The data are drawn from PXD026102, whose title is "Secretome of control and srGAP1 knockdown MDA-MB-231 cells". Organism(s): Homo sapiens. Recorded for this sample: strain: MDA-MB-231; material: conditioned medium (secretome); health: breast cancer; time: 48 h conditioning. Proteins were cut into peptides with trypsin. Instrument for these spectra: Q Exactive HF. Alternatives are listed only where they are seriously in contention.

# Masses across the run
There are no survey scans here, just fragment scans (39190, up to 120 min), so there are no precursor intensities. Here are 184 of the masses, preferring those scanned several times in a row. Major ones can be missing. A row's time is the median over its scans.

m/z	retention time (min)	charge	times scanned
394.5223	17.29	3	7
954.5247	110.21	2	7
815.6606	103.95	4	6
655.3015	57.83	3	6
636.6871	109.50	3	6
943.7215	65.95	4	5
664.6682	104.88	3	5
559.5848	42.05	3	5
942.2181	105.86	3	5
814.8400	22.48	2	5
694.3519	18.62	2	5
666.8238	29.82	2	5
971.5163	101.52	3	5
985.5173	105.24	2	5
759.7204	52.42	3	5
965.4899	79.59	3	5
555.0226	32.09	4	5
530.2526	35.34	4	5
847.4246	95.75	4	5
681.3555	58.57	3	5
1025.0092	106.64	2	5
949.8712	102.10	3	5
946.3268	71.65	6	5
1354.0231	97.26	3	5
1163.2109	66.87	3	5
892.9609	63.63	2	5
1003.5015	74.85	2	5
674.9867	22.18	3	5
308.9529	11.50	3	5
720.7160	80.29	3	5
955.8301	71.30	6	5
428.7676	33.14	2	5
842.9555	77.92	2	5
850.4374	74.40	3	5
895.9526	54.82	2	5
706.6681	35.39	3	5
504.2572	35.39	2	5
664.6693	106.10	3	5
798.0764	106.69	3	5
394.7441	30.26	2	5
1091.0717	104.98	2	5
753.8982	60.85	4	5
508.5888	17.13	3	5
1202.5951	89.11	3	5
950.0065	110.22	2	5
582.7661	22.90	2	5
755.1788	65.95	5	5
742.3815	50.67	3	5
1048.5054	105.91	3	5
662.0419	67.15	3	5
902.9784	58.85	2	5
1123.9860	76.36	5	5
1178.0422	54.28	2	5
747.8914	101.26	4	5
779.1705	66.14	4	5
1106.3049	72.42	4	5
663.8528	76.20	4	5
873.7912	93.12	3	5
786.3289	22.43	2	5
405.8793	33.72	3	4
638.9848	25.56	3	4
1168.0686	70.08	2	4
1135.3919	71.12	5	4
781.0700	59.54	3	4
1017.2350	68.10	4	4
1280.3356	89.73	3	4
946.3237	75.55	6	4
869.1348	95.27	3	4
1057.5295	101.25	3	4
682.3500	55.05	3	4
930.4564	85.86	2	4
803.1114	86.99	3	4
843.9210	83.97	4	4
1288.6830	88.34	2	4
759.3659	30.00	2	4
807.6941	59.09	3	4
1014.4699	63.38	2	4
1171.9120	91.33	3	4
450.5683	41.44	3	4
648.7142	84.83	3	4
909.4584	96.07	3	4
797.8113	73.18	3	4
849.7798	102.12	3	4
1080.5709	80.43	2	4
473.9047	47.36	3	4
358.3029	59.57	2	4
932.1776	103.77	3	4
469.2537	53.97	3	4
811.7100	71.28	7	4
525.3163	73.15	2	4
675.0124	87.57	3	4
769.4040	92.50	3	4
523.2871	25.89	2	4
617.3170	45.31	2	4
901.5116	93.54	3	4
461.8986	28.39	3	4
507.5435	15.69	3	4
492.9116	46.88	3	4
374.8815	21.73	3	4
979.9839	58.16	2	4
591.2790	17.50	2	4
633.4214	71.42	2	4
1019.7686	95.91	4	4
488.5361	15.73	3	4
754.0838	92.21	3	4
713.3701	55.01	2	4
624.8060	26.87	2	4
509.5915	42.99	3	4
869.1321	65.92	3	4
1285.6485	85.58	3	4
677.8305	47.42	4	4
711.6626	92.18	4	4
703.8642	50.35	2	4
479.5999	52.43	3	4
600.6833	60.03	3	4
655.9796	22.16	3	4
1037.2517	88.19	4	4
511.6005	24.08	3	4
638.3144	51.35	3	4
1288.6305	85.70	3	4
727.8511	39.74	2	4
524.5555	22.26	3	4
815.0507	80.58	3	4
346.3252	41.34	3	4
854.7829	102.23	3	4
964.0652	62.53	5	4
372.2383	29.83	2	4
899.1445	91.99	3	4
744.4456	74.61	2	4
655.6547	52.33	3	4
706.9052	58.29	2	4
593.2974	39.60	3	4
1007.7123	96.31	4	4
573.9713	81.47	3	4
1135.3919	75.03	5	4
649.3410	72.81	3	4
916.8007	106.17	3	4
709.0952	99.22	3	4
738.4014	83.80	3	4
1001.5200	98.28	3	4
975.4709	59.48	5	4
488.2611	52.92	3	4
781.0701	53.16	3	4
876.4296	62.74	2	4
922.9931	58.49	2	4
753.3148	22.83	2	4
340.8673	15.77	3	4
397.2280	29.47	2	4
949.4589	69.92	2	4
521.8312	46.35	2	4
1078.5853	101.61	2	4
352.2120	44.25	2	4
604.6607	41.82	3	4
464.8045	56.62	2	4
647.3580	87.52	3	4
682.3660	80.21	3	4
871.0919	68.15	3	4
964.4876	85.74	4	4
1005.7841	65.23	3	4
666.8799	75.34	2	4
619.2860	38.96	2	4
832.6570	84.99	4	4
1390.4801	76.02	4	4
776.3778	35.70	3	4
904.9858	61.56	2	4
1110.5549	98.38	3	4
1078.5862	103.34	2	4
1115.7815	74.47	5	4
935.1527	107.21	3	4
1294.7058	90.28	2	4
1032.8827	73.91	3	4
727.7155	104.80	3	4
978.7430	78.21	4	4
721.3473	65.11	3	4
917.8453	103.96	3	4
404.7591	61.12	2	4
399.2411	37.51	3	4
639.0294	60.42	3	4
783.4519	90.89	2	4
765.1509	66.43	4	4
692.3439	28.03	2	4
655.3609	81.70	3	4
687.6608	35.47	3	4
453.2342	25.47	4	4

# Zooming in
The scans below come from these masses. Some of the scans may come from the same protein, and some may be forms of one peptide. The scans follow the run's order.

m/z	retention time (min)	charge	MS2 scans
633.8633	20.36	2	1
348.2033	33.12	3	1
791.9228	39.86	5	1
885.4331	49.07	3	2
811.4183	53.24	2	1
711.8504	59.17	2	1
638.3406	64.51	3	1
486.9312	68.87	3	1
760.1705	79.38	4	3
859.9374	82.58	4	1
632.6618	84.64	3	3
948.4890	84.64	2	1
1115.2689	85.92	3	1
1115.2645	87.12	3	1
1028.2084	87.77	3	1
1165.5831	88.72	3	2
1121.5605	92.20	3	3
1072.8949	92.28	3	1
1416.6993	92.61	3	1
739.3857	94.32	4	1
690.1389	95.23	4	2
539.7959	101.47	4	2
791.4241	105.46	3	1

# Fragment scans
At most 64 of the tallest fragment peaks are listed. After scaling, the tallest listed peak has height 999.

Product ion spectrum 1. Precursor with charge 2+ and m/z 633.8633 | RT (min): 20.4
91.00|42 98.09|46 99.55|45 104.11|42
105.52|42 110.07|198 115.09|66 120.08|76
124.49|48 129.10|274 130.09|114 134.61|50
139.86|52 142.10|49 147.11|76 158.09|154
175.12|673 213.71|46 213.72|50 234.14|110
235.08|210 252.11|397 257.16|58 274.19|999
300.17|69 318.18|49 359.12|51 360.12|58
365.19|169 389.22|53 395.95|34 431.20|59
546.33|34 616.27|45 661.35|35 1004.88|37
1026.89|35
What it could be:
* NHIIKDQLASK (highly likely, 90%)
Marked peaks:
91.00|42[n/a] 98.09|46[n/a] 99.55|45[n/a] 104.11|42[n/a]
105.52|42[n/a] 110.07|198[imm H] 115.09|66[n/a] 120.08|76[n/a]
124.49|48[n/a] 129.10|274[y1-H2O] 130.09|114[y1-NH3] 134.61|50[n/a]
139.86|52[n/a] 142.10|49[n/a] 147.11|76[y1] 158.09|154[n/a]
175.12|673[n/a] 213.71|46[n/a] 213.72|50[n/a] 234.14|110[y2]
235.08|210[b2-NH3] 252.11|397[b2] 257.16|58[n/a] 274.19|999[n/a]
300.17|69[n/a] 318.18|49[n/a] 359.12|51[n/a] 360.12|58[n/a]
365.19|169[b3] 389.22|53[n/a] 395.95|34[n/a] 431.20|59[n/a]
546.33|34[y5] 616.27|45[n/a] 661.35|35[y6] 1004.88|37[n/a]
1026.89|35[n/a]

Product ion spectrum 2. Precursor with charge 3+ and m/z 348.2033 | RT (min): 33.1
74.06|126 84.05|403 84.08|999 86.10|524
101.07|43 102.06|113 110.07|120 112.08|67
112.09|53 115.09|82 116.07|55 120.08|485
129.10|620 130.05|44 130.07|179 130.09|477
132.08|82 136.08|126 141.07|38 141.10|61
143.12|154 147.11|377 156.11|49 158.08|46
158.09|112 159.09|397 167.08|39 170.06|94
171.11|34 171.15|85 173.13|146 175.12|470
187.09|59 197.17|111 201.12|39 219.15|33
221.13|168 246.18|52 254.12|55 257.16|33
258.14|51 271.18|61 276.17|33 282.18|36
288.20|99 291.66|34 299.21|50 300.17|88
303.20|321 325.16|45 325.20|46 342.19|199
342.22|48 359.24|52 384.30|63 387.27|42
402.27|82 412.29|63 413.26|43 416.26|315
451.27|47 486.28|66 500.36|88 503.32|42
What it could be:
* ANRVWGALR (almost certain, 99%)
Marked peaks:
74.06|126[n/a] 84.05|403[n/a] 84.08|999[n/a] 86.10|524[imm L/I]
101.07|43[n/a] 102.06|113[n/a] 110.07|120[n/a] 112.08|67[n/a]
112.09|53[imm R-NH3] 115.09|82[n/a] 116.07|55[n/a] 120.08|485[n/a]
129.10|620[n/a] 130.05|44[n/a] 130.07|179[n/a] 130.09|477[n/a]
132.08|82[n/a] 136.08|126[n/a] 141.07|38[n/a] 141.10|61[n/a]
143.12|154[n/a] 147.11|377[n/a] 156.11|49[n/a] 158.08|46[n/a]
158.09|112[a2] 159.09|397[imm W] 167.08|39[n/a] 170.06|94[n/a]
171.11|34[n/a] 171.15|85[n/a] 173.13|146[n/a] 175.12|470[y1]
187.09|59[n/a] 197.17|111[n/a] 201.12|39[n/a] 219.15|33[n/a]
221.13|168[n/a] 246.18|52[n/a] 254.12|55[n/a] 257.16|33[n/a]
258.14|51[n/a] 271.18|61[y2-NH3] 276.17|33[n/a] 282.18|36[n/a]
288.20|99[y2] 291.66|34[n/a] 299.21|50[n/a] 300.17|88[n/a]
303.20|321[n/a] 325.16|45[b3-NH3] 325.20|46[n/a] 342.19|199[b3]
342.22|48[n/a] 359.24|52[y3] 384.30|63[n/a] 387.27|42[n/a]
402.27|82[n/a] 412.29|63[n/a] 413.26|43[n/a] 416.26|315[y4]
451.27|47[n/a] 486.28|66[y8 2+] 500.36|88[n/a] 503.32|42[n/a]
Likely co-fragmented peptide: KIGLETVGVK (3+, m/z 348.55): y1 147.11; y2 246.18; b3 299.21; y3 303.20; y4 402.27; b4 412.29; y5 503.32

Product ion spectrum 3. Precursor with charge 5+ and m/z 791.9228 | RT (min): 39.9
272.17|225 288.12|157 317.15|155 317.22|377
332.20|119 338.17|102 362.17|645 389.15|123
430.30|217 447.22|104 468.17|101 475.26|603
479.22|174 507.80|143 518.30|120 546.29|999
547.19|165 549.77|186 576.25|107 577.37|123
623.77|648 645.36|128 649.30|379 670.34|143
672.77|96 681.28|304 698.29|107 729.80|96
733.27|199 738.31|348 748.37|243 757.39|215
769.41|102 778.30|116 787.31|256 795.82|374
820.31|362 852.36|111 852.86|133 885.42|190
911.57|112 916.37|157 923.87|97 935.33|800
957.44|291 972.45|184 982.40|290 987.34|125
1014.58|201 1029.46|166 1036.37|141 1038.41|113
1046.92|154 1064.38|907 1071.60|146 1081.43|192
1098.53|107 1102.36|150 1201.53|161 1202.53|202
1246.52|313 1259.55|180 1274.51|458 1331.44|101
What it could be:
* DC(cam)RDWSDEPIKEC(cam)GTNEC(cam)LDNN(deam)GGC(cam)SHVC(cam)NDLK (almost certain, 98%)
Marked peaks:
272.17|225[n/a] 288.12|157[n/a] 317.15|155[n/a] 317.22|377[n/a]
332.20|119[n/a] 338.17|102[n/a] 362.17|645[n/a] 389.15|123[internal-C(cam)LD]
430.30|217[n/a] 447.22|104[n/a] 468.17|101[b7 2+] 475.26|603[n/a]
479.22|174[n/a] 507.80|143[n/a] 518.30|120[n/a] 546.29|999[n/a]
547.19|165[b4] 549.77|186[n/a] 576.25|107[n/a] 577.37|123[n/a]
623.77|648[y11 2+] 645.36|128[n/a] 649.30|379[y5] 670.34|143[n/a]
672.77|96[y12-NH3 2+] 681.28|304[y12 2+] 698.29|107[b17 3+] 729.80|96[y13-NH3 2+]
733.27|199[b5] 738.31|348[y13 2+] 748.37|243[y6] 757.39|215[n/a]
769.41|102[n/a] 778.30|116[n/a] 787.31|256[y14-NH3 2+] 795.82|374[y14 2+]
820.31|362[b6] 852.36|111[y15 2+] 852.86|133[y15 2+ M+1] 885.42|190[y7]
911.57|112[n/a] 916.37|157[b15-H2O 2+] 923.87|97[y16-NH3 2+] 935.33|800[b7]
957.44|291[n/a] 972.45|184[y8] 982.40|290[b16 2+] 987.34|125[n/a]
1014.58|201[n/a] 1029.46|166[n/a] 1036.37|141[a8] 1038.41|113[b17-NH3 2+]
1046.92|154[b17 2+] 1064.38|907[b8] 1071.60|146[n/a] 1081.43|192[n/a]
1098.53|107[n/a] 1102.36|150[n/a] 1201.53|161[n/a] 1202.53|202[n/a]
1246.52|313[y11] 1259.55|180[n/a] 1274.51|458[b10] 1331.44|101[n/a]

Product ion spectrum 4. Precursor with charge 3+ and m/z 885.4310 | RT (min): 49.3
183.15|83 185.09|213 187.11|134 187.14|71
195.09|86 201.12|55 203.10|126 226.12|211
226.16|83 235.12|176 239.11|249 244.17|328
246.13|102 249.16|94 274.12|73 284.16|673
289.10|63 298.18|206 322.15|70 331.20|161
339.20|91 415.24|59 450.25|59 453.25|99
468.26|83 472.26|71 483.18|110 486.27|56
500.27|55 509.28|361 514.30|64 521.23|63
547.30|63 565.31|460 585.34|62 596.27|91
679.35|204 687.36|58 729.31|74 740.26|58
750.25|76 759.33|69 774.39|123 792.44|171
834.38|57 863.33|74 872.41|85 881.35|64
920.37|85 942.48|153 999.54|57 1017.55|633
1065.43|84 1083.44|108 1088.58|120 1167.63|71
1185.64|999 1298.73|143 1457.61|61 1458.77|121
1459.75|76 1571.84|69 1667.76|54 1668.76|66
What it could be:
* TTLSN(deam)GGC(cam)QYLC(cam)LPAPQINPHSPK (almost certain, 98%)
Marked peaks:
183.15|83[n/a] 185.09|213[b2-H2O] 187.11|134[n/a] 187.14|71[n/a]
195.09|86[n/a] 201.12|55[internal-LS] 203.10|126[b2] 226.12|211[y4-NH3 2+]
226.16|83[y2-H2O] 235.12|176[internal-PH] 239.11|249[n/a] 244.17|328[y2]
246.13|102[internal-LC(cam)-CO] 249.16|94[n/a] 274.12|73[internal-LC(cam)] 284.16|673[n/a]
289.10|63[internal-C(cam)Q] 298.18|206[b3-H2O] 322.15|70[internal-PHS] 331.20|161[y3]
339.20|91[internal-PQI] 415.24|59[n/a] 450.25|59[y4-H2O] 453.25|99[internal-PQIN]
468.26|83[y4] 472.26|71[n/a] 483.18|110[n/a] 486.27|56[n/a]
500.27|55[y9-H2O 2+] 509.28|361[y9 2+] 514.30|64[n/a] 521.23|63[n/a]
547.30|63[y5-H2O] 565.31|460[y5] 585.34|62[n/a] 596.27|91[n/a]
679.35|204[y6] 687.36|58[internal-PQINPH] 729.31|74[n/a] 740.26|58[n/a]
750.25|76[n/a] 759.33|69[n/a] 774.39|123[n/a] 792.44|171[y7]
834.38|57[n/a] 863.33|74[n/a] 872.41|85[n/a] 881.35|64[n/a]
920.37|85[b9] 942.48|153[n/a] 999.54|57[y9-H2O] 1017.55|633[y9]
1065.43|84[b10-H2O] 1083.44|108[b10] 1088.58|120[y10] 1167.63|71[y11-H2O]
1185.64|999[y11] 1298.73|143[y12] 1457.61|61[n/a] 1458.77|121[n/a]
1459.75|76[n/a] 1571.84|69[y14] 1667.76|54[n/a] 1668.76|66[n/a]

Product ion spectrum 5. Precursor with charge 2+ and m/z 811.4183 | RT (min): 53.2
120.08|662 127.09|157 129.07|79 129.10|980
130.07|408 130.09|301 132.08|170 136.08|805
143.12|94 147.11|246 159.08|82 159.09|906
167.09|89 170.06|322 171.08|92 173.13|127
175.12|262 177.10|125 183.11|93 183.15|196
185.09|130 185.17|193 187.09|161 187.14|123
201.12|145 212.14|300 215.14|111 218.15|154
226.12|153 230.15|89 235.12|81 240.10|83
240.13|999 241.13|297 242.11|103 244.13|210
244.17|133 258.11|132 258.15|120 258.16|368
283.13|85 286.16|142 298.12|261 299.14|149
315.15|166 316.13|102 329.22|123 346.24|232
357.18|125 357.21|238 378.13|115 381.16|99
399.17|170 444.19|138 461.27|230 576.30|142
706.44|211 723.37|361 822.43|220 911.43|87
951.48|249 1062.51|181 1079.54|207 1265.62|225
What it could be:
* GSIVWQEVFDDKAK (almost certain, 99%)
Marked peaks:
120.08|662[imm F] 127.09|157[n/a] 129.07|79[n/a] 129.10|980[y1-H2O]
130.07|408[n/a] 130.09|301[y1-NH3] 132.08|170[n/a] 136.08|805[n/a]
143.12|94[n/a] 147.11|246[y1] 159.08|82[n/a] 159.09|906[imm W]
167.09|89[n/a] 170.06|322[n/a] 171.08|92[n/a] 173.13|127[n/a]
175.12|262[n/a] 177.10|125[n/a] 183.11|93[n/a] 183.15|196[n/a]
185.09|130[n/a] 185.17|193[n/a] 187.09|161[n/a] 187.14|123[n/a]
201.12|145[y2-NH3] 212.14|300[n/a] 215.14|111[n/a] 218.15|154[y2]
226.12|153[n/a] 230.15|89[a3] 235.12|81[n/a] 240.10|83[internal-QE-H2O]
240.13|999[b3-H2O] 241.13|297[n/a] 242.11|103[n/a] 244.13|210[internal-DK]
244.17|133[n/a] 258.11|132[internal-QE] 258.15|120[b3] 258.16|368[internal-VW-CO]
283.13|85[n/a] 286.16|142[internal-VW] 298.12|261[n/a] 299.14|149[n/a]
315.15|166[internal-WQ] 316.13|102[n/a] 329.22|123[y3-NH3] 346.24|232[y3]
357.18|125[internal-QEV] 357.21|238[b4] 378.13|115[internal-FDD] 381.16|99[n/a]
399.17|170[n/a] 444.19|138[internal-WQE] 461.27|230[y4] 576.30|142[y5]
706.44|211[n/a] 723.37|361[y6] 822.43|220[y7] 911.43|87[n/a]
951.48|249[y8] 1062.51|181[y9-NH3] 1079.54|207[y9] 1265.62|225[y10]

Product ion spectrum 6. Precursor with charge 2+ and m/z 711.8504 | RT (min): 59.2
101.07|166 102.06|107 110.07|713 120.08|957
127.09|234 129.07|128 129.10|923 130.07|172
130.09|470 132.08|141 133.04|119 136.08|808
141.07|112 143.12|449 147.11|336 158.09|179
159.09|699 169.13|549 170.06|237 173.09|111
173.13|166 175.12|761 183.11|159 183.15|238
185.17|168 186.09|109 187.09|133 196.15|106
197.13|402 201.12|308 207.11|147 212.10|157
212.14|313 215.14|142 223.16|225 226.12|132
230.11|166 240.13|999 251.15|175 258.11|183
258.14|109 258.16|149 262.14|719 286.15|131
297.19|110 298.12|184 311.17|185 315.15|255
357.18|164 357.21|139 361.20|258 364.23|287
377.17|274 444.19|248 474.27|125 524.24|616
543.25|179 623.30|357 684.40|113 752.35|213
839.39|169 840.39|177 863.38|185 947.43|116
Against scan 5, the neutral mass is about 199.14 Da lighter. The peaks in common include scan 5's b3, b4 and y1. Shifted by that mass: that scan's y4 to 262.14 (y2 here), y5 to 377.17 (y3 here), y6 to 524.24 (y4 here), y7 to 623.30 (y5 here), y8 to 752.35 (y6 here).
What it could be:
* GSIVWQEVFDDK (almost certain, 99%)
Marked peaks:
101.07|166[imm Q] 102.06|107[imm E] 110.07|713[n/a] 120.08|957[imm F]
127.09|234[n/a] 129.07|128[n/a] 129.10|923[y1-H2O] 130.07|172[n/a]
130.09|470[y1-NH3] 132.08|141[n/a] 133.04|119[n/a] 136.08|808[n/a]
141.07|112[n/a] 143.12|449[n/a] 147.11|336[y1] 158.09|179[n/a]
159.09|699[imm W] 169.13|549[n/a] 170.06|237[n/a] 173.09|111[n/a]
173.13|166[n/a] 175.12|761[n/a] 183.11|159[n/a] 183.15|238[n/a]
185.17|168[n/a] 186.09|109[n/a] 187.09|133[n/a] 196.15|106[n/a]
197.13|402[n/a] 201.12|308[n/a] 207.11|147[n/a] 212.10|157[n/a]
212.14|313[n/a] 215.14|142[n/a] 223.16|225[n/a] 226.12|132[n/a]
230.11|166[n/a] 240.13|999[b3-H2O] 251.15|175[n/a] 258.11|183[n/a]
258.14|109[b3] 258.16|149[n/a] 262.14|719[y2] 286.15|131[n/a]
297.19|110[n/a] 298.12|184[n/a] 311.17|185[n/a] 315.15|255[n/a]
357.18|164[internal-QEV] 357.21|139[b4] 361.20|258[n/a] 364.23|287[n/a]
377.17|274[y3] 444.19|248[internal-WQE] 474.27|125[n/a] 524.24|616[y4]
543.25|179[internal-VWQE] 623.30|357[y5] 684.40|113[n/a] 752.35|213[y6]
839.39|169[n/a] 840.39|177[n/a] 863.38|185[y7-NH3] 947.43|116[n/a]

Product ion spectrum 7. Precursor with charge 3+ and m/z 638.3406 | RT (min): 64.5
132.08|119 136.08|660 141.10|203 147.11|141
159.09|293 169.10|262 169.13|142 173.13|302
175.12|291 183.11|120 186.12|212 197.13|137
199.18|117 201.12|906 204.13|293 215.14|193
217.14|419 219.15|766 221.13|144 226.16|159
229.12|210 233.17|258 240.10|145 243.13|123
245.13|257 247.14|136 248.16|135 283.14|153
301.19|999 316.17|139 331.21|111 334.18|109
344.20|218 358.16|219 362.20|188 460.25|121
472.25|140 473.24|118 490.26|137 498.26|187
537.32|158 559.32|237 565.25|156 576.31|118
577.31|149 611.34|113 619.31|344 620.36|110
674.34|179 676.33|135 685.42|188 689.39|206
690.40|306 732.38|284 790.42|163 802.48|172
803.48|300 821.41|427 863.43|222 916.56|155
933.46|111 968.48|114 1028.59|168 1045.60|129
What it could be:
* (cam)-FNKPFVFLMIEQNTK (more likely than not, 65%)
* FNK(cam)PFVFLMIEQNTK (less likely, 5%)
Marked peaks (top candidate):
132.08|119[n/a] 136.08|660[n/a] 141.10|203[n/a] 147.11|141[y1]
159.09|293[n/a] 169.10|262[n/a] 169.13|142[n/a] 173.13|302[n/a]
175.12|291[n/a] 183.11|120[n/a] 186.12|212[n/a] 197.13|137[n/a]
199.18|117[n/a] 201.12|906[n/a] 204.13|293[n/a] 215.14|193[n/a]
217.14|419[n/a] 219.15|766[n/a] 221.13|144[n/a] 226.16|159[n/a]
229.12|210[n/a] 233.17|258[n/a] 240.10|145[n/a] 243.13|123[n/a]
245.13|257[n/a] 247.14|136[n/a] 248.16|135[y2] 283.14|153[n/a]
301.19|999[n/a] 316.17|139[n/a] 331.21|111[n/a] 334.18|109[n/a]
344.20|218[y3-H2O] 358.16|219[n/a] 362.20|188[y3] 460.25|121[b7-H2O 2+]
472.25|140[y4-H2O] 473.24|118[y4-NH3] 490.26|137[y4] 498.26|187[n/a]
537.32|158[n/a] 559.32|237[n/a] 565.25|156[n/a] 576.31|118[n/a]
577.31|149[n/a] 611.34|113[n/a] 619.31|344[y5] 620.36|110[n/a]
674.34|179[n/a] 676.33|135[n/a] 685.42|188[n/a] 689.39|206[n/a]
690.40|306[n/a] 732.38|284[y6] 790.42|163[b6] 802.48|172[n/a]
803.48|300[n/a] 821.41|427[n/a] 863.43|222[y7] 916.56|155[n/a]
933.46|111[n/a] 968.48|114[n/a] 1028.59|168[n/a] 1045.60|129[n/a]

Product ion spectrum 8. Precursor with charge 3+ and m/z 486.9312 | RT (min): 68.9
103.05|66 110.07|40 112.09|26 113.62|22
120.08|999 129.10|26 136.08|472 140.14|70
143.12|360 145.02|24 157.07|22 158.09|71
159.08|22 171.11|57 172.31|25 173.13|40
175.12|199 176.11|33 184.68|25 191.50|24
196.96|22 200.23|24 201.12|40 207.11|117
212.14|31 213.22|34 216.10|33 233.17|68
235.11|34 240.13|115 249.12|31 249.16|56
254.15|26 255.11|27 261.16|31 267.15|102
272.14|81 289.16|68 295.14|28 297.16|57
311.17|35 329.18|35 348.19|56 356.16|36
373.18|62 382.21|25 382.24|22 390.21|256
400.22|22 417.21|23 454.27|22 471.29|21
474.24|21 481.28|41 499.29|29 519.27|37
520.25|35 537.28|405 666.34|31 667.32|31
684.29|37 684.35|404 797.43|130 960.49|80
What it could be:
* AVGSIAYLFFTNR (almost certain, 99%)
Marked peaks:
103.05|66[n/a] 110.07|40[n/a] 112.09|26[imm R-NH3] 113.62|22[n/a]
120.08|999[imm F] 129.10|26[n/a] 136.08|472[imm Y] 140.14|70[n/a]
143.12|360[a2] 145.02|24[n/a] 157.07|22[n/a] 158.09|71[y1-NH3]
159.08|22[n/a] 171.11|57[b2] 172.31|25[n/a] 173.13|40[internal-SI-CO]
175.12|199[y1] 176.11|33[n/a] 184.68|25[n/a] 191.50|24[n/a]
196.96|22[n/a] 200.23|24[n/a] 201.12|40[internal-SI] 207.11|117[internal-AY-CO]
212.14|31[n/a] 213.22|34[n/a] 216.10|33[internal-TN] 233.17|68[internal-LF-CO]
235.11|34[internal-AY] 240.13|115[n/a] 249.12|31[internal-FT] 249.16|56[n/a]
254.15|26[n/a] 255.11|27[n/a] 261.16|31[internal-LF] 267.15|102[internal-FF-CO]
272.14|81[y2-NH3] 289.16|68[y2] 295.14|28[internal-FF] 297.16|57[b4-H2O]
311.17|35[n/a] 329.18|35[internal-GSIA] 348.19|56[internal-IAY] 356.16|36[n/a]
373.18|62[y3-NH3] 382.21|25[n/a] 382.24|22[n/a] 390.21|256[y3]
400.22|22[n/a] 417.21|23[n/a] 454.27|22[n/a] 471.29|21[a6]
474.24|21[n/a] 481.28|41[b6-H2O] 499.29|29[b6] 519.27|37[y4-H2O]
520.25|35[y4-NH3] 537.28|405[y4] 666.34|31[y5-H2O] 667.32|31[y5-NH3]
684.29|37[n/a] 684.35|404[y5] 797.43|130[y6] 960.49|80[y7]

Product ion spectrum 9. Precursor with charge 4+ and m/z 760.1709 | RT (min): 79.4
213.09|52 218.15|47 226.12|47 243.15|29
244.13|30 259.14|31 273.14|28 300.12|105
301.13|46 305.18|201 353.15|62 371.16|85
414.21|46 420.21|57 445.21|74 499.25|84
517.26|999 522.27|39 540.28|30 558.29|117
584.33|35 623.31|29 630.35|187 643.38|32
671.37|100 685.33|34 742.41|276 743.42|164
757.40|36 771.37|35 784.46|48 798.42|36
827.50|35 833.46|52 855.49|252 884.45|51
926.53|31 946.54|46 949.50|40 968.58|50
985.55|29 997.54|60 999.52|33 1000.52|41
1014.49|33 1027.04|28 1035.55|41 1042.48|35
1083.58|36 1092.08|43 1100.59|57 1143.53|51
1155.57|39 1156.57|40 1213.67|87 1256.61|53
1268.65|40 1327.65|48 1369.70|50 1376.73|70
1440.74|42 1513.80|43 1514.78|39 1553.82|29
What it could be:
* AIISNKDILATN(deam)GVIHYIDELLIPDSAK (highly likely, 95%)
Marked peaks:
213.09|52[internal-PD] 218.15|47[y2] 226.12|47[n/a] 243.15|29[internal-NK]
244.13|30[internal-KD] 259.14|31[y5 2+] 273.14|28[internal-HY-CO] 300.12|105[internal-PDS]
301.13|46[internal-HY] 305.18|201[y3] 353.15|62[n/a] 371.16|85[internal-PDSA]
414.21|46[internal-IHY] 420.21|57[y4] 445.21|74[internal-SNKD] 499.25|84[y5-H2O]
517.26|999[y5] 522.27|39[n/a] 540.28|30[n/a] 558.29|117[n/a]
584.33|35[n/a] 623.31|29[n/a] 630.35|187[y6] 643.38|32[n/a]
671.37|100[n/a] 685.33|34[n/a] 742.41|276[b7] 743.42|164[y7]
757.40|36[y13 2+] 771.37|35[n/a] 784.46|48[n/a] 798.42|36[n/a]
827.50|35[a8] 833.46|52[n/a] 855.49|252[b8] 884.45|51[n/a]
926.53|31[n/a] 946.54|46[n/a] 949.50|40[y17 2+] 968.58|50[b9]
985.55|29[y9] 997.54|60[n/a] 999.52|33[n/a] 1000.52|41[n/a]
1014.49|33[n/a] 1027.04|28[n/a] 1035.55|41[y19 2+] 1042.48|35[n/a]
1083.58|36[n/a] 1092.08|43[y20 2+] 1100.59|57[y10] 1143.53|51[n/a]
1155.57|39[n/a] 1156.57|40[n/a] 1213.67|87[y11] 1256.61|53[n/a]
1268.65|40[n/a] 1327.65|48[n/a] 1369.70|50[n/a] 1376.73|70[y12]
1440.74|42[n/a] 1513.80|43[y13] 1514.78|39[n/a] 1553.82|29[n/a]

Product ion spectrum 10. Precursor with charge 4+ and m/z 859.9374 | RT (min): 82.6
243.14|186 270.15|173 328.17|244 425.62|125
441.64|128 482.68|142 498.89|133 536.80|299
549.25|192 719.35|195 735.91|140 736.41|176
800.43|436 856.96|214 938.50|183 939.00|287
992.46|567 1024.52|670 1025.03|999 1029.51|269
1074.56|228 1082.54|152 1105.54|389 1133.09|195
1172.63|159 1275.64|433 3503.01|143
What it could be:
* APNDFKLQDFNVGDYIEAVLDRNLAENISR (about even, 60%)
Marked peaks:
243.14|186[n/a] 270.15|173[n/a] 328.17|244[n/a] 425.62|125[n/a]
441.64|128[n/a] 482.68|142[n/a] 498.89|133[n/a] 536.80|299[y9 2+]
549.25|192[n/a] 719.35|195[n/a] 735.91|140[y13 2+] 736.41|176[y13 2+ M+1]
800.43|436[y14 2+] 856.96|214[y15 2+] 938.50|183[y16 2+] 939.00|287[y16 2+ M+1]
992.46|567[n/a] 1024.52|670[y18 2+] 1025.03|999[y18 2+ M+1] 1029.51|269[b9]
1074.56|228[n/a] 1082.54|152[n/a] 1105.54|389[n/a] 1133.09|195[n/a]
1172.63|159[n/a] 1275.64|433[n/a] 3503.01|143[n/a]

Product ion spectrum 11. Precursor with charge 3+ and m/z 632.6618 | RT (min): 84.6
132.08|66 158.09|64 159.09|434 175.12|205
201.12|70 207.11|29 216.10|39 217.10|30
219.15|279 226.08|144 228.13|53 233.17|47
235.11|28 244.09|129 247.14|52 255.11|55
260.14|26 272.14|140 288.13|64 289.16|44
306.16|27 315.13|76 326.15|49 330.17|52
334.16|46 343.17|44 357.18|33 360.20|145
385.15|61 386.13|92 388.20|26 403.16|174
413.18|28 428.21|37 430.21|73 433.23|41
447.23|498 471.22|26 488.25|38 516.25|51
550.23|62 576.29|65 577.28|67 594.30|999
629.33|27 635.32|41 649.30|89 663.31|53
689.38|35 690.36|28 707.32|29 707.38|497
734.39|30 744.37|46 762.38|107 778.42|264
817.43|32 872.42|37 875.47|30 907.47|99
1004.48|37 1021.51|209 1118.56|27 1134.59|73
What it could be:
* VFWTDIINEAIFSANR (almost certain, 99%)
Marked peaks:
132.08|66[n/a] 158.09|64[y1-NH3] 159.09|434[imm W] 175.12|205[y1]
201.12|70[n/a] 207.11|29[internal-FS-CO] 216.10|39[internal-NE-CO] 217.10|30[internal-FS-H2O]
219.15|279[a2] 226.08|144[internal-NE-H2O] 228.13|53[internal-IN] 233.17|47[n/a]
235.11|28[internal-FS] 244.09|129[internal-NE] 247.14|52[b2] 255.11|55[n/a]
260.14|26[internal-WT-CO] 272.14|140[y2-NH3] 288.13|64[internal-WT] 289.16|44[y2]
306.16|27[internal-FW-CO] 315.13|76[internal-NEA] 326.15|49[n/a] 330.17|52[internal-TDI]
334.16|46[internal-FW] 343.17|44[y3-NH3] 357.18|33[internal-INE] 360.20|145[y3]
385.15|61[internal-WTD-H2O] 386.13|92[n/a] 388.20|26[n/a] 403.16|174[internal-WTD]
413.18|28[n/a] 428.21|37[internal-INEA] 430.21|73[y4-NH3] 433.23|41[b3]
447.23|498[y4] 471.22|26[n/a] 488.25|38[n/a] 516.25|51[internal-WTDI]
550.23|62[internal-FWTD] 576.29|65[y5-H2O] 577.28|67[y5-NH3] 594.30|999[y5]
629.33|27[n/a] 635.32|41[n/a] 649.30|89[b5] 663.31|53[n/a]
689.38|35[y6-H2O] 690.36|28[y6-NH3] 707.32|29[n/a] 707.38|497[y6]
734.39|30[a6] 744.37|46[b6-H2O] 762.38|107[b6] 778.42|264[y7]
817.43|32[n/a] 872.42|37[n/a] 875.47|30[b7] 907.47|99[y8]
1004.48|37[y9-NH3] 1021.51|209[y9] 1118.56|27[b9] 1134.59|73[y10]

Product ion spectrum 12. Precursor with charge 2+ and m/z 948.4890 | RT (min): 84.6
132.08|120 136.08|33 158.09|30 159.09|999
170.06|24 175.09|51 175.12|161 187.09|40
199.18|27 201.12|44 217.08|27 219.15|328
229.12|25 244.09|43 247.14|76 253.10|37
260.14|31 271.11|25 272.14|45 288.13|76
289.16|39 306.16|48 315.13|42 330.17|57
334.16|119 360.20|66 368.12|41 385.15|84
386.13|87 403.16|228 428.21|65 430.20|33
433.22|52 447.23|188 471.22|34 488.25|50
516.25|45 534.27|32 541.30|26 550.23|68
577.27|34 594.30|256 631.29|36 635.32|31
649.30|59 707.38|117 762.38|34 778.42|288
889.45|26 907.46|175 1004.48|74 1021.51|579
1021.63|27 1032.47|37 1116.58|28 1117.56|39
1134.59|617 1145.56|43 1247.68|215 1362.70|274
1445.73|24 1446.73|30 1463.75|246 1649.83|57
The same neutral mass as scan 11, in a different charge state and at about the same time. Shared peaks include scan 11's y3, y4, y5, y6, y7, y8, y9 and y10.
What it could be:
* VFWTDIINEAIFSANR (almost certain, 99%)
Marked peaks:
132.08|120[n/a] 136.08|33[n/a] 158.09|30[y1-NH3] 159.09|999[imm W]
170.06|24[n/a] 175.09|51[n/a] 175.12|161[y1] 187.09|40[n/a]
199.18|27[n/a] 201.12|44[internal-DI-CO] 217.08|27[internal-TD] 219.15|328[a2]
229.12|25[internal-DI] 244.09|43[internal-NE] 247.14|76[b2] 253.10|37[n/a]
260.14|31[internal-WT-CO] 271.11|25[n/a] 272.14|45[y2-NH3] 288.13|76[internal-WT]
289.16|39[y2] 306.16|48[internal-FW-CO] 315.13|42[internal-NEA] 330.17|57[internal-TDI]
334.16|119[internal-FW] 360.20|66[y3] 368.12|41[n/a] 385.15|84[internal-WTD-H2O]
386.13|87[n/a] 403.16|228[internal-WTD] 428.21|65[internal-INEA] 430.20|33[y4-NH3]
433.22|52[b3] 447.23|188[y4] 471.22|34[n/a] 488.25|50[n/a]
516.25|45[internal-WTDI] 534.27|32[b4] 541.30|26[n/a] 550.23|68[internal-FWTD]
577.27|34[y5-NH3] 594.30|256[y5] 631.29|36[b5-H2O] 635.32|31[n/a]
649.30|59[b5] 707.38|117[y6] 762.38|34[b6] 778.42|288[y7]
889.45|26[y8-H2O] 907.46|175[y8] 1004.48|74[y9-NH3] 1021.51|579[y9]
1021.63|27[n/a] 1032.47|37[n/a] 1116.58|28[y10-H2O] 1117.56|39[y10-NH3]
1134.59|617[y10] 1145.56|43[n/a] 1247.68|215[y11] 1362.70|274[y12]
1445.73|24[y13-H2O] 1446.73|30[y13-NH3] 1463.75|246[y13] 1649.83|57[y14]

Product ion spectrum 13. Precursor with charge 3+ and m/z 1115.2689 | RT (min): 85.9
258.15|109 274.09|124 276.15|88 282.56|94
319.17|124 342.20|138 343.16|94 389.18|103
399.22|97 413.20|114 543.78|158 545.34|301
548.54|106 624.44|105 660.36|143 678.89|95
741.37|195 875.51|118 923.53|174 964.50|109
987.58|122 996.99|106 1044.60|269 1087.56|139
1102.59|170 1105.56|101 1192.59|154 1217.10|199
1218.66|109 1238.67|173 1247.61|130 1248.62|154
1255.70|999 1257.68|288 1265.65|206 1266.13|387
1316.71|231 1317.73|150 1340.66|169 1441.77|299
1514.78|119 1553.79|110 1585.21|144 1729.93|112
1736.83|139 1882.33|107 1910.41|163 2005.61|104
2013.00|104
What it could be:
* KGGLNGVDIYSLVTENIQWPNGITLDLLSGR picked at isotope +1 (more likely than not, 70%)
* KGGLN(deam)GVDIYSLVTENIQWPNGITLDLLSGR (less likely, 15%)
Marked peaks (top candidate):
258.15|109[internal-LSG] 274.09|124[n/a] 276.15|88[n/a] 282.56|94[n/a]
319.17|124[y3] 342.20|138[internal-LDL] 343.16|94[n/a] 389.18|103[n/a]
399.22|97[n/a] 413.20|114[n/a] 543.78|158[b11-H2O 2+] 545.34|301[y5]
548.54|106[n/a] 624.44|105[n/a] 660.36|143[y6] 678.89|95[n/a]
741.37|195[n/a] 875.51|118[n/a] 923.53|174[n/a] 964.50|109[n/a]
987.58|122[y9] 996.99|106[n/a] 1044.60|269[y10] 1087.56|139[b11-NH3]
1102.59|170[n/a] 1105.56|101[n/a] 1192.59|154[n/a] 1217.10|199[n/a]
1218.66|109[n/a] 1238.67|173[y12-NH3] 1247.61|130[n/a] 1248.62|154[n/a]
1255.70|999[y12] 1257.68|288[n/a] 1265.65|206[n/a] 1266.13|387[n/a]
1316.71|231[b13] 1317.73|150[n/a] 1340.66|169[n/a] 1441.77|299[y13]
1514.78|119[n/a] 1553.79|110[n/a] 1585.21|144[n/a] 1729.93|112[n/a]
1736.83|139[n/a] 1882.33|107[n/a] 1910.41|163[n/a] 2005.61|104[n/a]
2013.00|104[n/a]

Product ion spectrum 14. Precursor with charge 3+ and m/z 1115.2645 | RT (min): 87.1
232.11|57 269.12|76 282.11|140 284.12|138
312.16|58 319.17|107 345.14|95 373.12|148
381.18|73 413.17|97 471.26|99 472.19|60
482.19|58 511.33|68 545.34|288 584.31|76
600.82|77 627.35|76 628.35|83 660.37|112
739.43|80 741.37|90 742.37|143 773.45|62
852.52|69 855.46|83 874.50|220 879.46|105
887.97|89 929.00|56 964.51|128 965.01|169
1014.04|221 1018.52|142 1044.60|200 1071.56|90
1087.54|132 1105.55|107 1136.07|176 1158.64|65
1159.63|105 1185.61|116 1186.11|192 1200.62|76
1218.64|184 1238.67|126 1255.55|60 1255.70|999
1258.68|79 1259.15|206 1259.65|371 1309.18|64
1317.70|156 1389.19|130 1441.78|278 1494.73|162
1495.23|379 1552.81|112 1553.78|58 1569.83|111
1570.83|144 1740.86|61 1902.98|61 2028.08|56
What it could be:
* KGGLN(deam)GVDIYSLVTENIQWPNGITLDLLSGR (highly likely, 95%)
Marked peaks:
232.11|57[n/a] 269.12|76[internal-PNG] 282.11|140[n/a] 284.12|138[n/a]
312.16|58[n/a] 319.17|107[y3] 345.14|95[internal-TEN] 373.12|148[n/a]
381.18|73[n/a] 413.17|97[n/a] 471.26|99[b5] 472.19|60[n/a]
482.19|58[n/a] 511.33|68[n/a] 545.34|288[y5] 584.31|76[n/a]
600.82|77[b12-H2O 2+] 627.35|76[b7] 628.35|83[y12 2+] 660.37|112[y6]
739.43|80[n/a] 741.37|90[n/a] 742.37|143[b8] 773.45|62[y7]
852.52|69[n/a] 855.46|83[b9] 874.50|220[y8] 879.46|105[b17-NH3 2+]
887.97|89[b17 2+] 929.00|56[n/a] 964.51|128[n/a] 965.01|169[n/a]
1014.04|221[y18 2+] 1018.52|142[b10] 1044.60|200[y10] 1071.56|90[n/a]
1087.54|132[b11-H2O] 1105.55|107[b11] 1136.07|176[n/a] 1158.64|65[y11]
1159.63|105[n/a] 1185.61|116[n/a] 1186.11|192[n/a] 1200.62|76[b12-H2O]
1218.64|184[b12] 1238.67|126[y12-NH3] 1255.55|60[n/a] 1255.70|999[y12]
1258.68|79[n/a] 1259.15|206[n/a] 1259.65|371[n/a] 1309.18|64[n/a]
1317.70|156[b13] 1389.19|130[n/a] 1441.78|278[y13] 1494.73|162[n/a]
1495.23|379[n/a] 1552.81|112[y14-NH3] 1553.78|58[n/a] 1569.83|111[y14]
1570.83|144[y29-H2O 2+] 1740.86|61[n/a] 1902.98|61[b18] 2028.08|56[n/a]

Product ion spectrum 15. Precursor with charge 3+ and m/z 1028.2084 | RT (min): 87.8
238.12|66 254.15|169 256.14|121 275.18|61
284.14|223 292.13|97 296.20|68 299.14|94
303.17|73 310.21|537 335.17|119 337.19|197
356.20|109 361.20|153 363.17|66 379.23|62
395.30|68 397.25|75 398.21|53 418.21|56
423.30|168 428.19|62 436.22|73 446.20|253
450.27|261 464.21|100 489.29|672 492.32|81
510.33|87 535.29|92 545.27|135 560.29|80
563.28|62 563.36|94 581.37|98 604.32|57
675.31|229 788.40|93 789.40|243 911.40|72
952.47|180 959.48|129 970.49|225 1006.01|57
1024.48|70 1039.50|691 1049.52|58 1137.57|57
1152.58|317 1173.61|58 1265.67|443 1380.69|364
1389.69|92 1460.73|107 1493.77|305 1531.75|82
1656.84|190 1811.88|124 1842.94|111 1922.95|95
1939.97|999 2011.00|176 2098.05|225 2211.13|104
What it could be:
* VTASGFPVILSAPWYLDLISYGQDWRK (almost certain, 99%)
Marked peaks:
238.12|66[n/a] 254.15|169[b3-H2O] 256.14|121[internal-PW-CO] 275.18|61[n/a]
284.14|223[internal-PW] 292.13|97[internal-SGF] 296.20|68[n/a] 299.14|94[n/a]
303.17|73[n/a] 310.21|537[internal-PVI] 335.17|119[n/a] 337.19|197[n/a]
356.20|109[n/a] 361.20|153[n/a] 363.17|66[internal-ASGF] 379.23|62[n/a]
395.30|68[n/a] 397.25|75[n/a] 398.21|53[b5-H2O] 418.21|56[n/a]
423.30|168[internal-PVIL] 428.19|62[n/a] 436.22|73[n/a] 446.20|253[n/a]
450.27|261[n/a] 464.21|100[n/a] 489.29|672[y3] 492.32|81[n/a]
510.33|87[internal-PVILS] 535.29|92[a6] 545.27|135[b6-H2O] 560.29|80[internal-PWYL]
563.28|62[b6] 563.36|94[n/a] 581.37|98[internal-PVILSA] 604.32|57[y4]
675.31|229[internal-PWYLD] 788.40|93[internal-PWYLDL] 789.40|243[y6] 911.40|72[n/a]
952.47|180[y7] 959.48|129[n/a] 970.49|225[y15 2+] 1006.01|57[y16 2+]
1024.48|70[n/a] 1039.50|691[y8] 1049.52|58[y17 2+] 1137.57|57[n/a]
1152.58|317[y9] 1173.61|58[n/a] 1265.67|443[y10] 1380.69|364[y11]
1389.69|92[n/a] 1460.73|107[n/a] 1493.77|305[y12] 1531.75|82[n/a]
1656.84|190[y13] 1811.88|124[n/a] 1842.94|111[n/a] 1922.95|95[y15-NH3]
1939.97|999[y15] 2011.00|176[y16] 2098.05|225[y17] 2211.13|104[y18]

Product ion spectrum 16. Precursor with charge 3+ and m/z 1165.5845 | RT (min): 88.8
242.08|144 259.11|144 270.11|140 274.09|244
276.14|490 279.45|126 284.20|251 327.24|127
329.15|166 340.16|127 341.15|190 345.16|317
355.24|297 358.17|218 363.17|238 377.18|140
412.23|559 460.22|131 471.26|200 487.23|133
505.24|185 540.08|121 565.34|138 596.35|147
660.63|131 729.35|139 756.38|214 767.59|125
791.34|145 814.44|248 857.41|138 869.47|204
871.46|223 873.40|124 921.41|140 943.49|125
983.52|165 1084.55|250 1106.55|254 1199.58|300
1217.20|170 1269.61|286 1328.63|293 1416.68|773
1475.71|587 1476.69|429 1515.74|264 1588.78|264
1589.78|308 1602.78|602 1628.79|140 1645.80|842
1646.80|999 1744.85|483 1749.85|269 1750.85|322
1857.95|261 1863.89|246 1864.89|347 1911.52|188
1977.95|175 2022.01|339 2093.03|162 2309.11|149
What it could be:
* FQSAAIGALQEASEAYLVGLFEDTNLC(cam)AIH(cam)AK (more likely than not, 70%)
Marked peaks:
242.08|144[n/a] 259.11|144[b2-NH3] 270.11|140[n/a] 274.09|244[n/a]
276.14|490[b2] 279.45|126[n/a] 284.20|251[n/a] 327.24|127[n/a]
329.15|166[internal-QEA] 340.16|127[n/a] 341.15|190[n/a] 345.16|317[b3-H2O]
355.24|297[internal-IGAL] 358.17|218[internal-QSAA] 363.17|238[b3] 377.18|140[n/a]
412.23|559[y3] 460.22|131[n/a] 471.26|200[n/a] 487.23|133[b5-H2O]
505.24|185[b5] 540.08|121[n/a] 565.34|138[n/a] 596.35|147[y5]
660.63|131[n/a] 729.35|139[b8-NH3] 756.38|214[y6] 767.59|125[n/a]
791.34|145[n/a] 814.44|248[n/a] 857.41|138[n/a] 869.47|204[y7]
871.46|223[n/a] 873.40|124[n/a] 921.41|140[n/a] 943.49|125[n/a]
983.52|165[y8] 1084.55|250[y9] 1106.55|254[n/a] 1199.58|300[y10]
1217.20|170[n/a] 1269.61|286[n/a] 1328.63|293[y11] 1416.68|773[n/a]
1475.71|587[y12] 1476.69|429[n/a] 1515.74|264[n/a] 1588.78|264[y13]
1589.78|308[y13 M+1] 1602.78|602[n/a] 1628.79|140[y14-NH3] 1645.80|842[y14]
1646.80|999[y14 M+1] 1744.85|483[y15] 1749.85|269[n/a] 1750.85|322[b17]
1857.95|261[y16] 1863.89|246[n/a] 1864.89|347[n/a] 1911.52|188[n/a]
1977.95|175[n/a] 2022.01|339[n/a] 2093.03|162[n/a] 2309.11|149[n/a]

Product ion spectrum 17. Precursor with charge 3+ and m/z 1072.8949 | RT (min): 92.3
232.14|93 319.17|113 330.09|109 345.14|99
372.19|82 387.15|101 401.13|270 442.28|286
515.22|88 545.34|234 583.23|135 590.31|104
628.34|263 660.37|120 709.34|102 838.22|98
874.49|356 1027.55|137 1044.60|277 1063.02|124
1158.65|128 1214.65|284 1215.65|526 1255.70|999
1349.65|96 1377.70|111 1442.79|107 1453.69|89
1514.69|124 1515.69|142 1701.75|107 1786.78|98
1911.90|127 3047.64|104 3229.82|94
What it could be:
* GGLN(deam)GVDIYSLVTENIQWPNGITLDLLSGR picked at isotope +1 (more likely than not, 80%)
* GGLNGVDIYSLVTEN(deam)IQWPNGITLDLLSGR picked at isotope +1 (less likely, 5%)
Marked peaks (top candidate):
232.14|93[y2] 319.17|113[y3] 330.09|109[n/a] 345.14|99[internal-TEN]
372.19|82[n/a] 387.15|101[internal-N(deam)GVD] 401.13|270[n/a] 442.28|286[n/a]
515.22|88[n/a] 545.34|234[y5] 583.23|135[n/a] 590.31|104[n/a]
628.34|263[y12 2+] 660.37|120[y6] 709.34|102[b8-H2O] 838.22|98[n/a]
874.49|356[y8] 1027.55|137[n/a] 1044.60|277[y10] 1063.02|124[n/a]
1158.65|128[y11] 1214.65|284[n/a] 1215.65|526[n/a] 1255.70|999[y12]
1349.65|96[n/a] 1377.70|111[n/a] 1442.79|107[n/a] 1453.69|89[n/a]
1514.69|124[n/a] 1515.69|142[n/a] 1701.75|107[n/a] 1786.78|98[n/a]
1911.90|127[n/a] 3047.64|104[n/a] 3229.82|94[n/a]

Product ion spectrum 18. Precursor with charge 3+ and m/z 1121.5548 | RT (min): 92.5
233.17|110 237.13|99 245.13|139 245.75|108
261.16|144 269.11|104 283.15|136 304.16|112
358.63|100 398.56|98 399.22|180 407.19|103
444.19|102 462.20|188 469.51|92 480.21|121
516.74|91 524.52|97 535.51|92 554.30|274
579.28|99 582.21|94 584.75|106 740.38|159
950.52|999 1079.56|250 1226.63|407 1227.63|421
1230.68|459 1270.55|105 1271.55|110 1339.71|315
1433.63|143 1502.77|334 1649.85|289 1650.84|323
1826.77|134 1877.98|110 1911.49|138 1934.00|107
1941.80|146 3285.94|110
What it could be:
* TGSSFVGEFFNQQGNIFYLFEPLWHIER (highly likely, 90%)
Marked peaks:
233.17|110[internal-IF-CO] 237.13|99[n/a] 245.13|139[n/a] 245.75|108[n/a]
261.16|144[internal-IF] 269.11|104[n/a] 283.15|136[n/a] 304.16|112[y2]
358.63|100[n/a] 398.56|98[n/a] 399.22|180[n/a] 407.19|103[n/a]
444.19|102[n/a] 462.20|188[b5-H2O] 469.51|92[n/a] 480.21|121[b5]
516.74|91[n/a] 524.52|97[n/a] 535.51|92[n/a] 554.30|274[y4]
579.28|99[b6] 582.21|94[n/a] 584.75|106[n/a] 740.38|159[y5]
950.52|999[y7] 1079.56|250[y8] 1226.63|407[y9] 1227.63|421[y9 M+1]
1230.68|459[n/a] 1270.55|105[n/a] 1271.55|110[n/a] 1339.71|315[y10]
1433.63|143[n/a] 1502.77|334[y11] 1649.85|289[y12] 1650.84|323[y12 M+1]
1826.77|134[n/a] 1877.98|110[n/a] 1911.49|138[n/a] 1934.00|107[y15]
1941.80|146[n/a] 3285.94|110[n/a]

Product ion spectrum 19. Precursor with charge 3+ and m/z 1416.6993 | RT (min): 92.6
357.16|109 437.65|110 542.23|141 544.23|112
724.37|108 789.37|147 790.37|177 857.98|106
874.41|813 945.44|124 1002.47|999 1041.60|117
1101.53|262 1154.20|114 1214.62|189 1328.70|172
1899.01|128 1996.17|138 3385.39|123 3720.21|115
What it could be:
* QVLEGSQVGAYFGSAIALADLNNDGWQDLLVGAPYYFER picked at isotope +1 (about even, 40%)
* QVLEGSQVGAYFGSAIALADLNN(deam)DGWQDLLVGAPYYFER (less likely, 10%)
* QVLEGSQVGAYFGSAIALADLN(deam)NDGWQDLLVGAPYYFER (less likely, 10%)
Marked peaks (top candidate):
357.16|109[n/a] 437.65|110[n/a] 542.23|141[n/a] 544.23|112[n/a]
724.37|108[n/a] 789.37|147[n/a] 790.37|177[n/a] 857.98|106[n/a]
874.41|813[y6] 945.44|124[y7] 1002.47|999[y8] 1041.60|117[n/a]
1101.53|262[y9] 1154.20|114[n/a] 1214.62|189[y10] 1328.70|172[n/a]
1899.01|128[n/a] 1996.17|138[n/a] 3385.39|123[n/a] 3720.21|115[n/a]

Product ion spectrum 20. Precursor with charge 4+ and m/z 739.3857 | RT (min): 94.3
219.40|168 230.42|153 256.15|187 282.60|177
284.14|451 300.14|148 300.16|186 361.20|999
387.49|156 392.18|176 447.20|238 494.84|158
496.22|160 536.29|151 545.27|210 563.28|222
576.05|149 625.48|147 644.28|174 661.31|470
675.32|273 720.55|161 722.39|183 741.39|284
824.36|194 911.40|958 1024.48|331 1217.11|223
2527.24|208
Against scan 15, this peptide measures about 128.09 Da lighter. Shared peaks include that scan's b6. Moved by the same mass: scan 15's y3 to 361.20 (y2 here), y6 to 661.31 (y5 here), y7 to 824.36 (y6 here), y8 to 911.40 (y7 here), y9 to 1024.48 (y8 here).
What it could be:
* VTASGFPVILSAPWYLDLISYGQDWR (about even, 60%)
Marked peaks:
219.40|168[n/a] 230.42|153[n/a] 256.15|187[internal-PW-CO] 282.60|177[n/a]
284.14|451[internal-PW] 300.14|148[n/a] 300.16|186[n/a] 361.20|999[y2]
387.49|156[n/a] 392.18|176[internal-YLD] 447.20|238[y7-H2O 2+] 494.84|158[n/a]
496.22|160[n/a] 536.29|151[n/a] 545.27|210[b6-H2O] 563.28|222[b6]
576.05|149[n/a] 625.48|147[n/a] 644.28|174[y5-NH3] 661.31|470[y5]
675.32|273[internal-PWYLD] 720.55|161[n/a] 722.39|183[n/a] 741.39|284[b8-H2O]
824.36|194[y6] 911.40|958[y7] 1024.48|331[y8] 1217.11|223[n/a]
2527.24|208[n/a]

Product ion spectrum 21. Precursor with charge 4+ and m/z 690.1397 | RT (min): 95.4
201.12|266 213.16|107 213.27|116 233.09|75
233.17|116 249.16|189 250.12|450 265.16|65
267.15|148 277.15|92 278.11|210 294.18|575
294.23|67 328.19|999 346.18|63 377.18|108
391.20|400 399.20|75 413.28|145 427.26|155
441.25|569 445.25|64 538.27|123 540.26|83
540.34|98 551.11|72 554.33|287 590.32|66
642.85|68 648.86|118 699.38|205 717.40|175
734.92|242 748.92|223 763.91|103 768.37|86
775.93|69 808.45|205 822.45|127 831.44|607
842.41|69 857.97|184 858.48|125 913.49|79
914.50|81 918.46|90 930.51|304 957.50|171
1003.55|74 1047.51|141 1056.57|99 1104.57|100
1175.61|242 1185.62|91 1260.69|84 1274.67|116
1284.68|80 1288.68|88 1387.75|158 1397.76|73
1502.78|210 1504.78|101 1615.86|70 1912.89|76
What it could be:
* IVDLVKELDRDTVFALVNYIFFK (almost certain, 99%)
Marked peaks:
201.12|266[internal-TV] 213.16|107[b2] 213.27|116[n/a] 233.09|75[n/a]
233.17|116[n/a] 249.16|189[n/a] 250.12|450[internal-NY-CO] 265.16|65[n/a]
267.15|148[n/a] 277.15|92[y2-NH3] 278.11|210[internal-NY] 294.18|575[y2]
294.23|67[n/a] 328.19|999[b3] 346.18|63[n/a] 377.18|108[internal-VNY]
391.20|400[internal-NYI] 399.20|75[n/a] 413.28|145[n/a] 427.26|155[internal-VDLV]
441.25|569[y3] 445.25|64[n/a] 538.27|123[internal-NYIF] 540.26|83[n/a]
540.34|98[b5] 551.11|72[n/a] 554.33|287[y4] 590.32|66[n/a]
642.85|68[n/a] 648.86|118[b11 2+] 699.38|205[b12 2+] 717.40|175[y5]
734.92|242[n/a] 748.92|223[b13 2+] 763.91|103[n/a] 768.37|86[n/a]
775.93|69[n/a] 808.45|205[n/a] 822.45|127[b14 2+] 831.44|607[y6]
842.41|69[n/a] 857.97|184[b15 2+] 858.48|125[n/a] 913.49|79[y7-NH3]
914.50|81[n/a] 918.46|90[n/a] 930.51|304[y7] 957.50|171[n/a]
1003.55|74[n/a] 1047.51|141[n/a] 1056.57|99[n/a] 1104.57|100[n/a]
1175.61|242[n/a] 1185.62|91[n/a] 1260.69|84[n/a] 1274.67|116[n/a]
1284.68|80[n/a] 1288.68|88[n/a] 1387.75|158[n/a] 1397.76|73[b12]
1502.78|210[n/a] 1504.78|101[n/a] 1615.86|70[n/a] 1912.89|76[n/a]

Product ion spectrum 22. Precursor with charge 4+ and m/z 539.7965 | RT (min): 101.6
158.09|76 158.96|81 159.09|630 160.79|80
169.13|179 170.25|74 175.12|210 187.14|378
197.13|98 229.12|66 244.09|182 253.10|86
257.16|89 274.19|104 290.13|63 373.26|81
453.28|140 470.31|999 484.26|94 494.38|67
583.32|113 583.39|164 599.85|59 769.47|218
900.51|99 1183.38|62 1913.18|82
What it could be:
* TLWTVLDAIDQMWLPVVR (highly likely, 90%)
Marked peaks:
158.09|76[y1-NH3] 158.96|81[n/a] 159.09|630[imm W] 160.79|80[n/a]
169.13|179[n/a] 170.25|74[n/a] 175.12|210[y1] 187.14|378[a2]
197.13|98[b2-H2O] 229.12|66[internal-LD] 244.09|182[internal-DQ] 253.10|86[n/a]
257.16|89[y2-NH3] 274.19|104[y2] 290.13|63[n/a] 373.26|81[y3]
453.28|140[y4-NH3] 470.31|999[y4] 484.26|94[b4-H2O] 494.38|67[n/a]
583.32|113[b5-H2O] 583.39|164[y5] 599.85|59[n/a] 769.47|218[y6]
900.51|99[y7] 1183.38|62[n/a] 1913.18|82[n/a]

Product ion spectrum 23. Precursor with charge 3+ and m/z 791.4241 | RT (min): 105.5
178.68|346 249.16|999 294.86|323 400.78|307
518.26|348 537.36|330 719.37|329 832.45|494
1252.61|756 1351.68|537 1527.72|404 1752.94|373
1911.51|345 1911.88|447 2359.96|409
What it could be:
* YILDFIAALVSAFDIGEEKTR picked at isotope +1 (about even, 60%)
Marked peaks:
178.68|346[n/a] 249.16|999[a2] 294.86|323[n/a] 400.78|307[n/a]
518.26|348[n/a] 537.36|330[n/a] 719.37|329[y6] 832.45|494[y7]
1252.61|756[y11] 1351.68|537[y12] 1527.72|404[n/a] 1752.94|373[n/a]
1911.51|345[n/a] 1911.88|447[n/a] 2359.96|409[n/a]

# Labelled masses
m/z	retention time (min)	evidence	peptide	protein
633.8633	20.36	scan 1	NHIIKDQLASK	TGFBI
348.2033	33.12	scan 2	ANRVWGALR	HEXB
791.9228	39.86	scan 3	DC(cam)RDWSDEPIKEC(cam)GTNEC(cam)LDNN(deam)GGC(cam)SHVC(cam)NDLK	LDLR
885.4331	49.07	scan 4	TTLSN(deam)GGC(cam)QYLC(cam)LPAPQINPHSPK	LDLR
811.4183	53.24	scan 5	GSIVWQEVFDDKAK	HEXB
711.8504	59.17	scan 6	GSIVWQEVFDDK	HEXB
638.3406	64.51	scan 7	(cam)-FNKPFVFLMIEQNTK (uncertain)	SERPINA1, if the peptide is right
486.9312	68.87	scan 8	AVGSIAYLFFTNR	LDLR
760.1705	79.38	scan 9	AIISNKDILATN(deam)GVIHYIDELLIPDSAK	TGFBI
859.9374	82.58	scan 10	APNDFKLQDFNVGDYIEAVLDRNLAENISR (uncertain)	PYGB, if the peptide is right
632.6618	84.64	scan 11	VFWTDIINEAIFSANR	LDLR
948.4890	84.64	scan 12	VFWTDIINEAIFSANR	LDLR
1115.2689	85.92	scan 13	KGGLNGVDIYSLVTENIQWPNGITLDLLSGR picked at isotope +1 (uncertain)	LDLR
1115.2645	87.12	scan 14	KGGLN(deam)GVDIYSLVTENIQWPNGITLDLLSGR	LDLR
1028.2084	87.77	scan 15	VTASGFPVILSAPWYLDLISYGQDWRK	HEXB
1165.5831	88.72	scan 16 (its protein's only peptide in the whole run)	FQSAAIGALQEASEAYLVGLFEDTNLC(cam)AIH(cam)AK (uncertain)	H3-3A, if the peptide is right (rests on one peptide)
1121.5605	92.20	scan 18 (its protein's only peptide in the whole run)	TGSSFVGEFFNQQGNIFYLFEPLWHIER	CHST3 (rests on one peptide)
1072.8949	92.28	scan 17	GGLN(deam)GVDIYSLVTENIQWPNGITLDLLSGR picked at isotope +1 (uncertain)	LDLR
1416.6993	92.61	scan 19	QVLEGSQVGAYFGSAIALADLNNDGWQDLLVGAPYYFER picked at isotope +1 (only a guess)	ITGA3, if the peptide is right
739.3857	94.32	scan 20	VTASGFPVILSAPWYLDLISYGQDWR (uncertain)	HEXB, if the peptide is right
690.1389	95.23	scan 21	IVDLVKELDRDTVFALVNYIFFK	SERPINA1
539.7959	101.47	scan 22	TLWTVLDAIDQMWLPVVR	PGAM1 (or a close relative)
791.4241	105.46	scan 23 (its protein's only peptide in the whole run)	YILDFIAALVSAFDIGEEKTR picked at isotope +1 (uncertain)	COL12A1, if the peptide is right (rests on one peptide)

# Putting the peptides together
- Scans 1 and 9: 2 peptides of Transforming growth factor-beta-induced protein ig-h3 (TGFBI, Q15582). These scans cover residues 350-377 and 437-447 of its 683 residues.
- Scans 2, 5, 6 and 15: 4 peptides of Beta-hexosaminidase subunit beta (HEXB, P07686). These scans cover residues 162-170, 401-414 and 436-462 of its 556 residues. Scan 20 may belong here too.
- Scans 3, 4, 8, 11, 12, 13, 14 and 17: 6 peptides of Low-density lipoprotein receptor (LDLR, P01130). These scans cover residues 301-333, 394-406, 544-574, 618-633 and 670-693 of its 860 residues.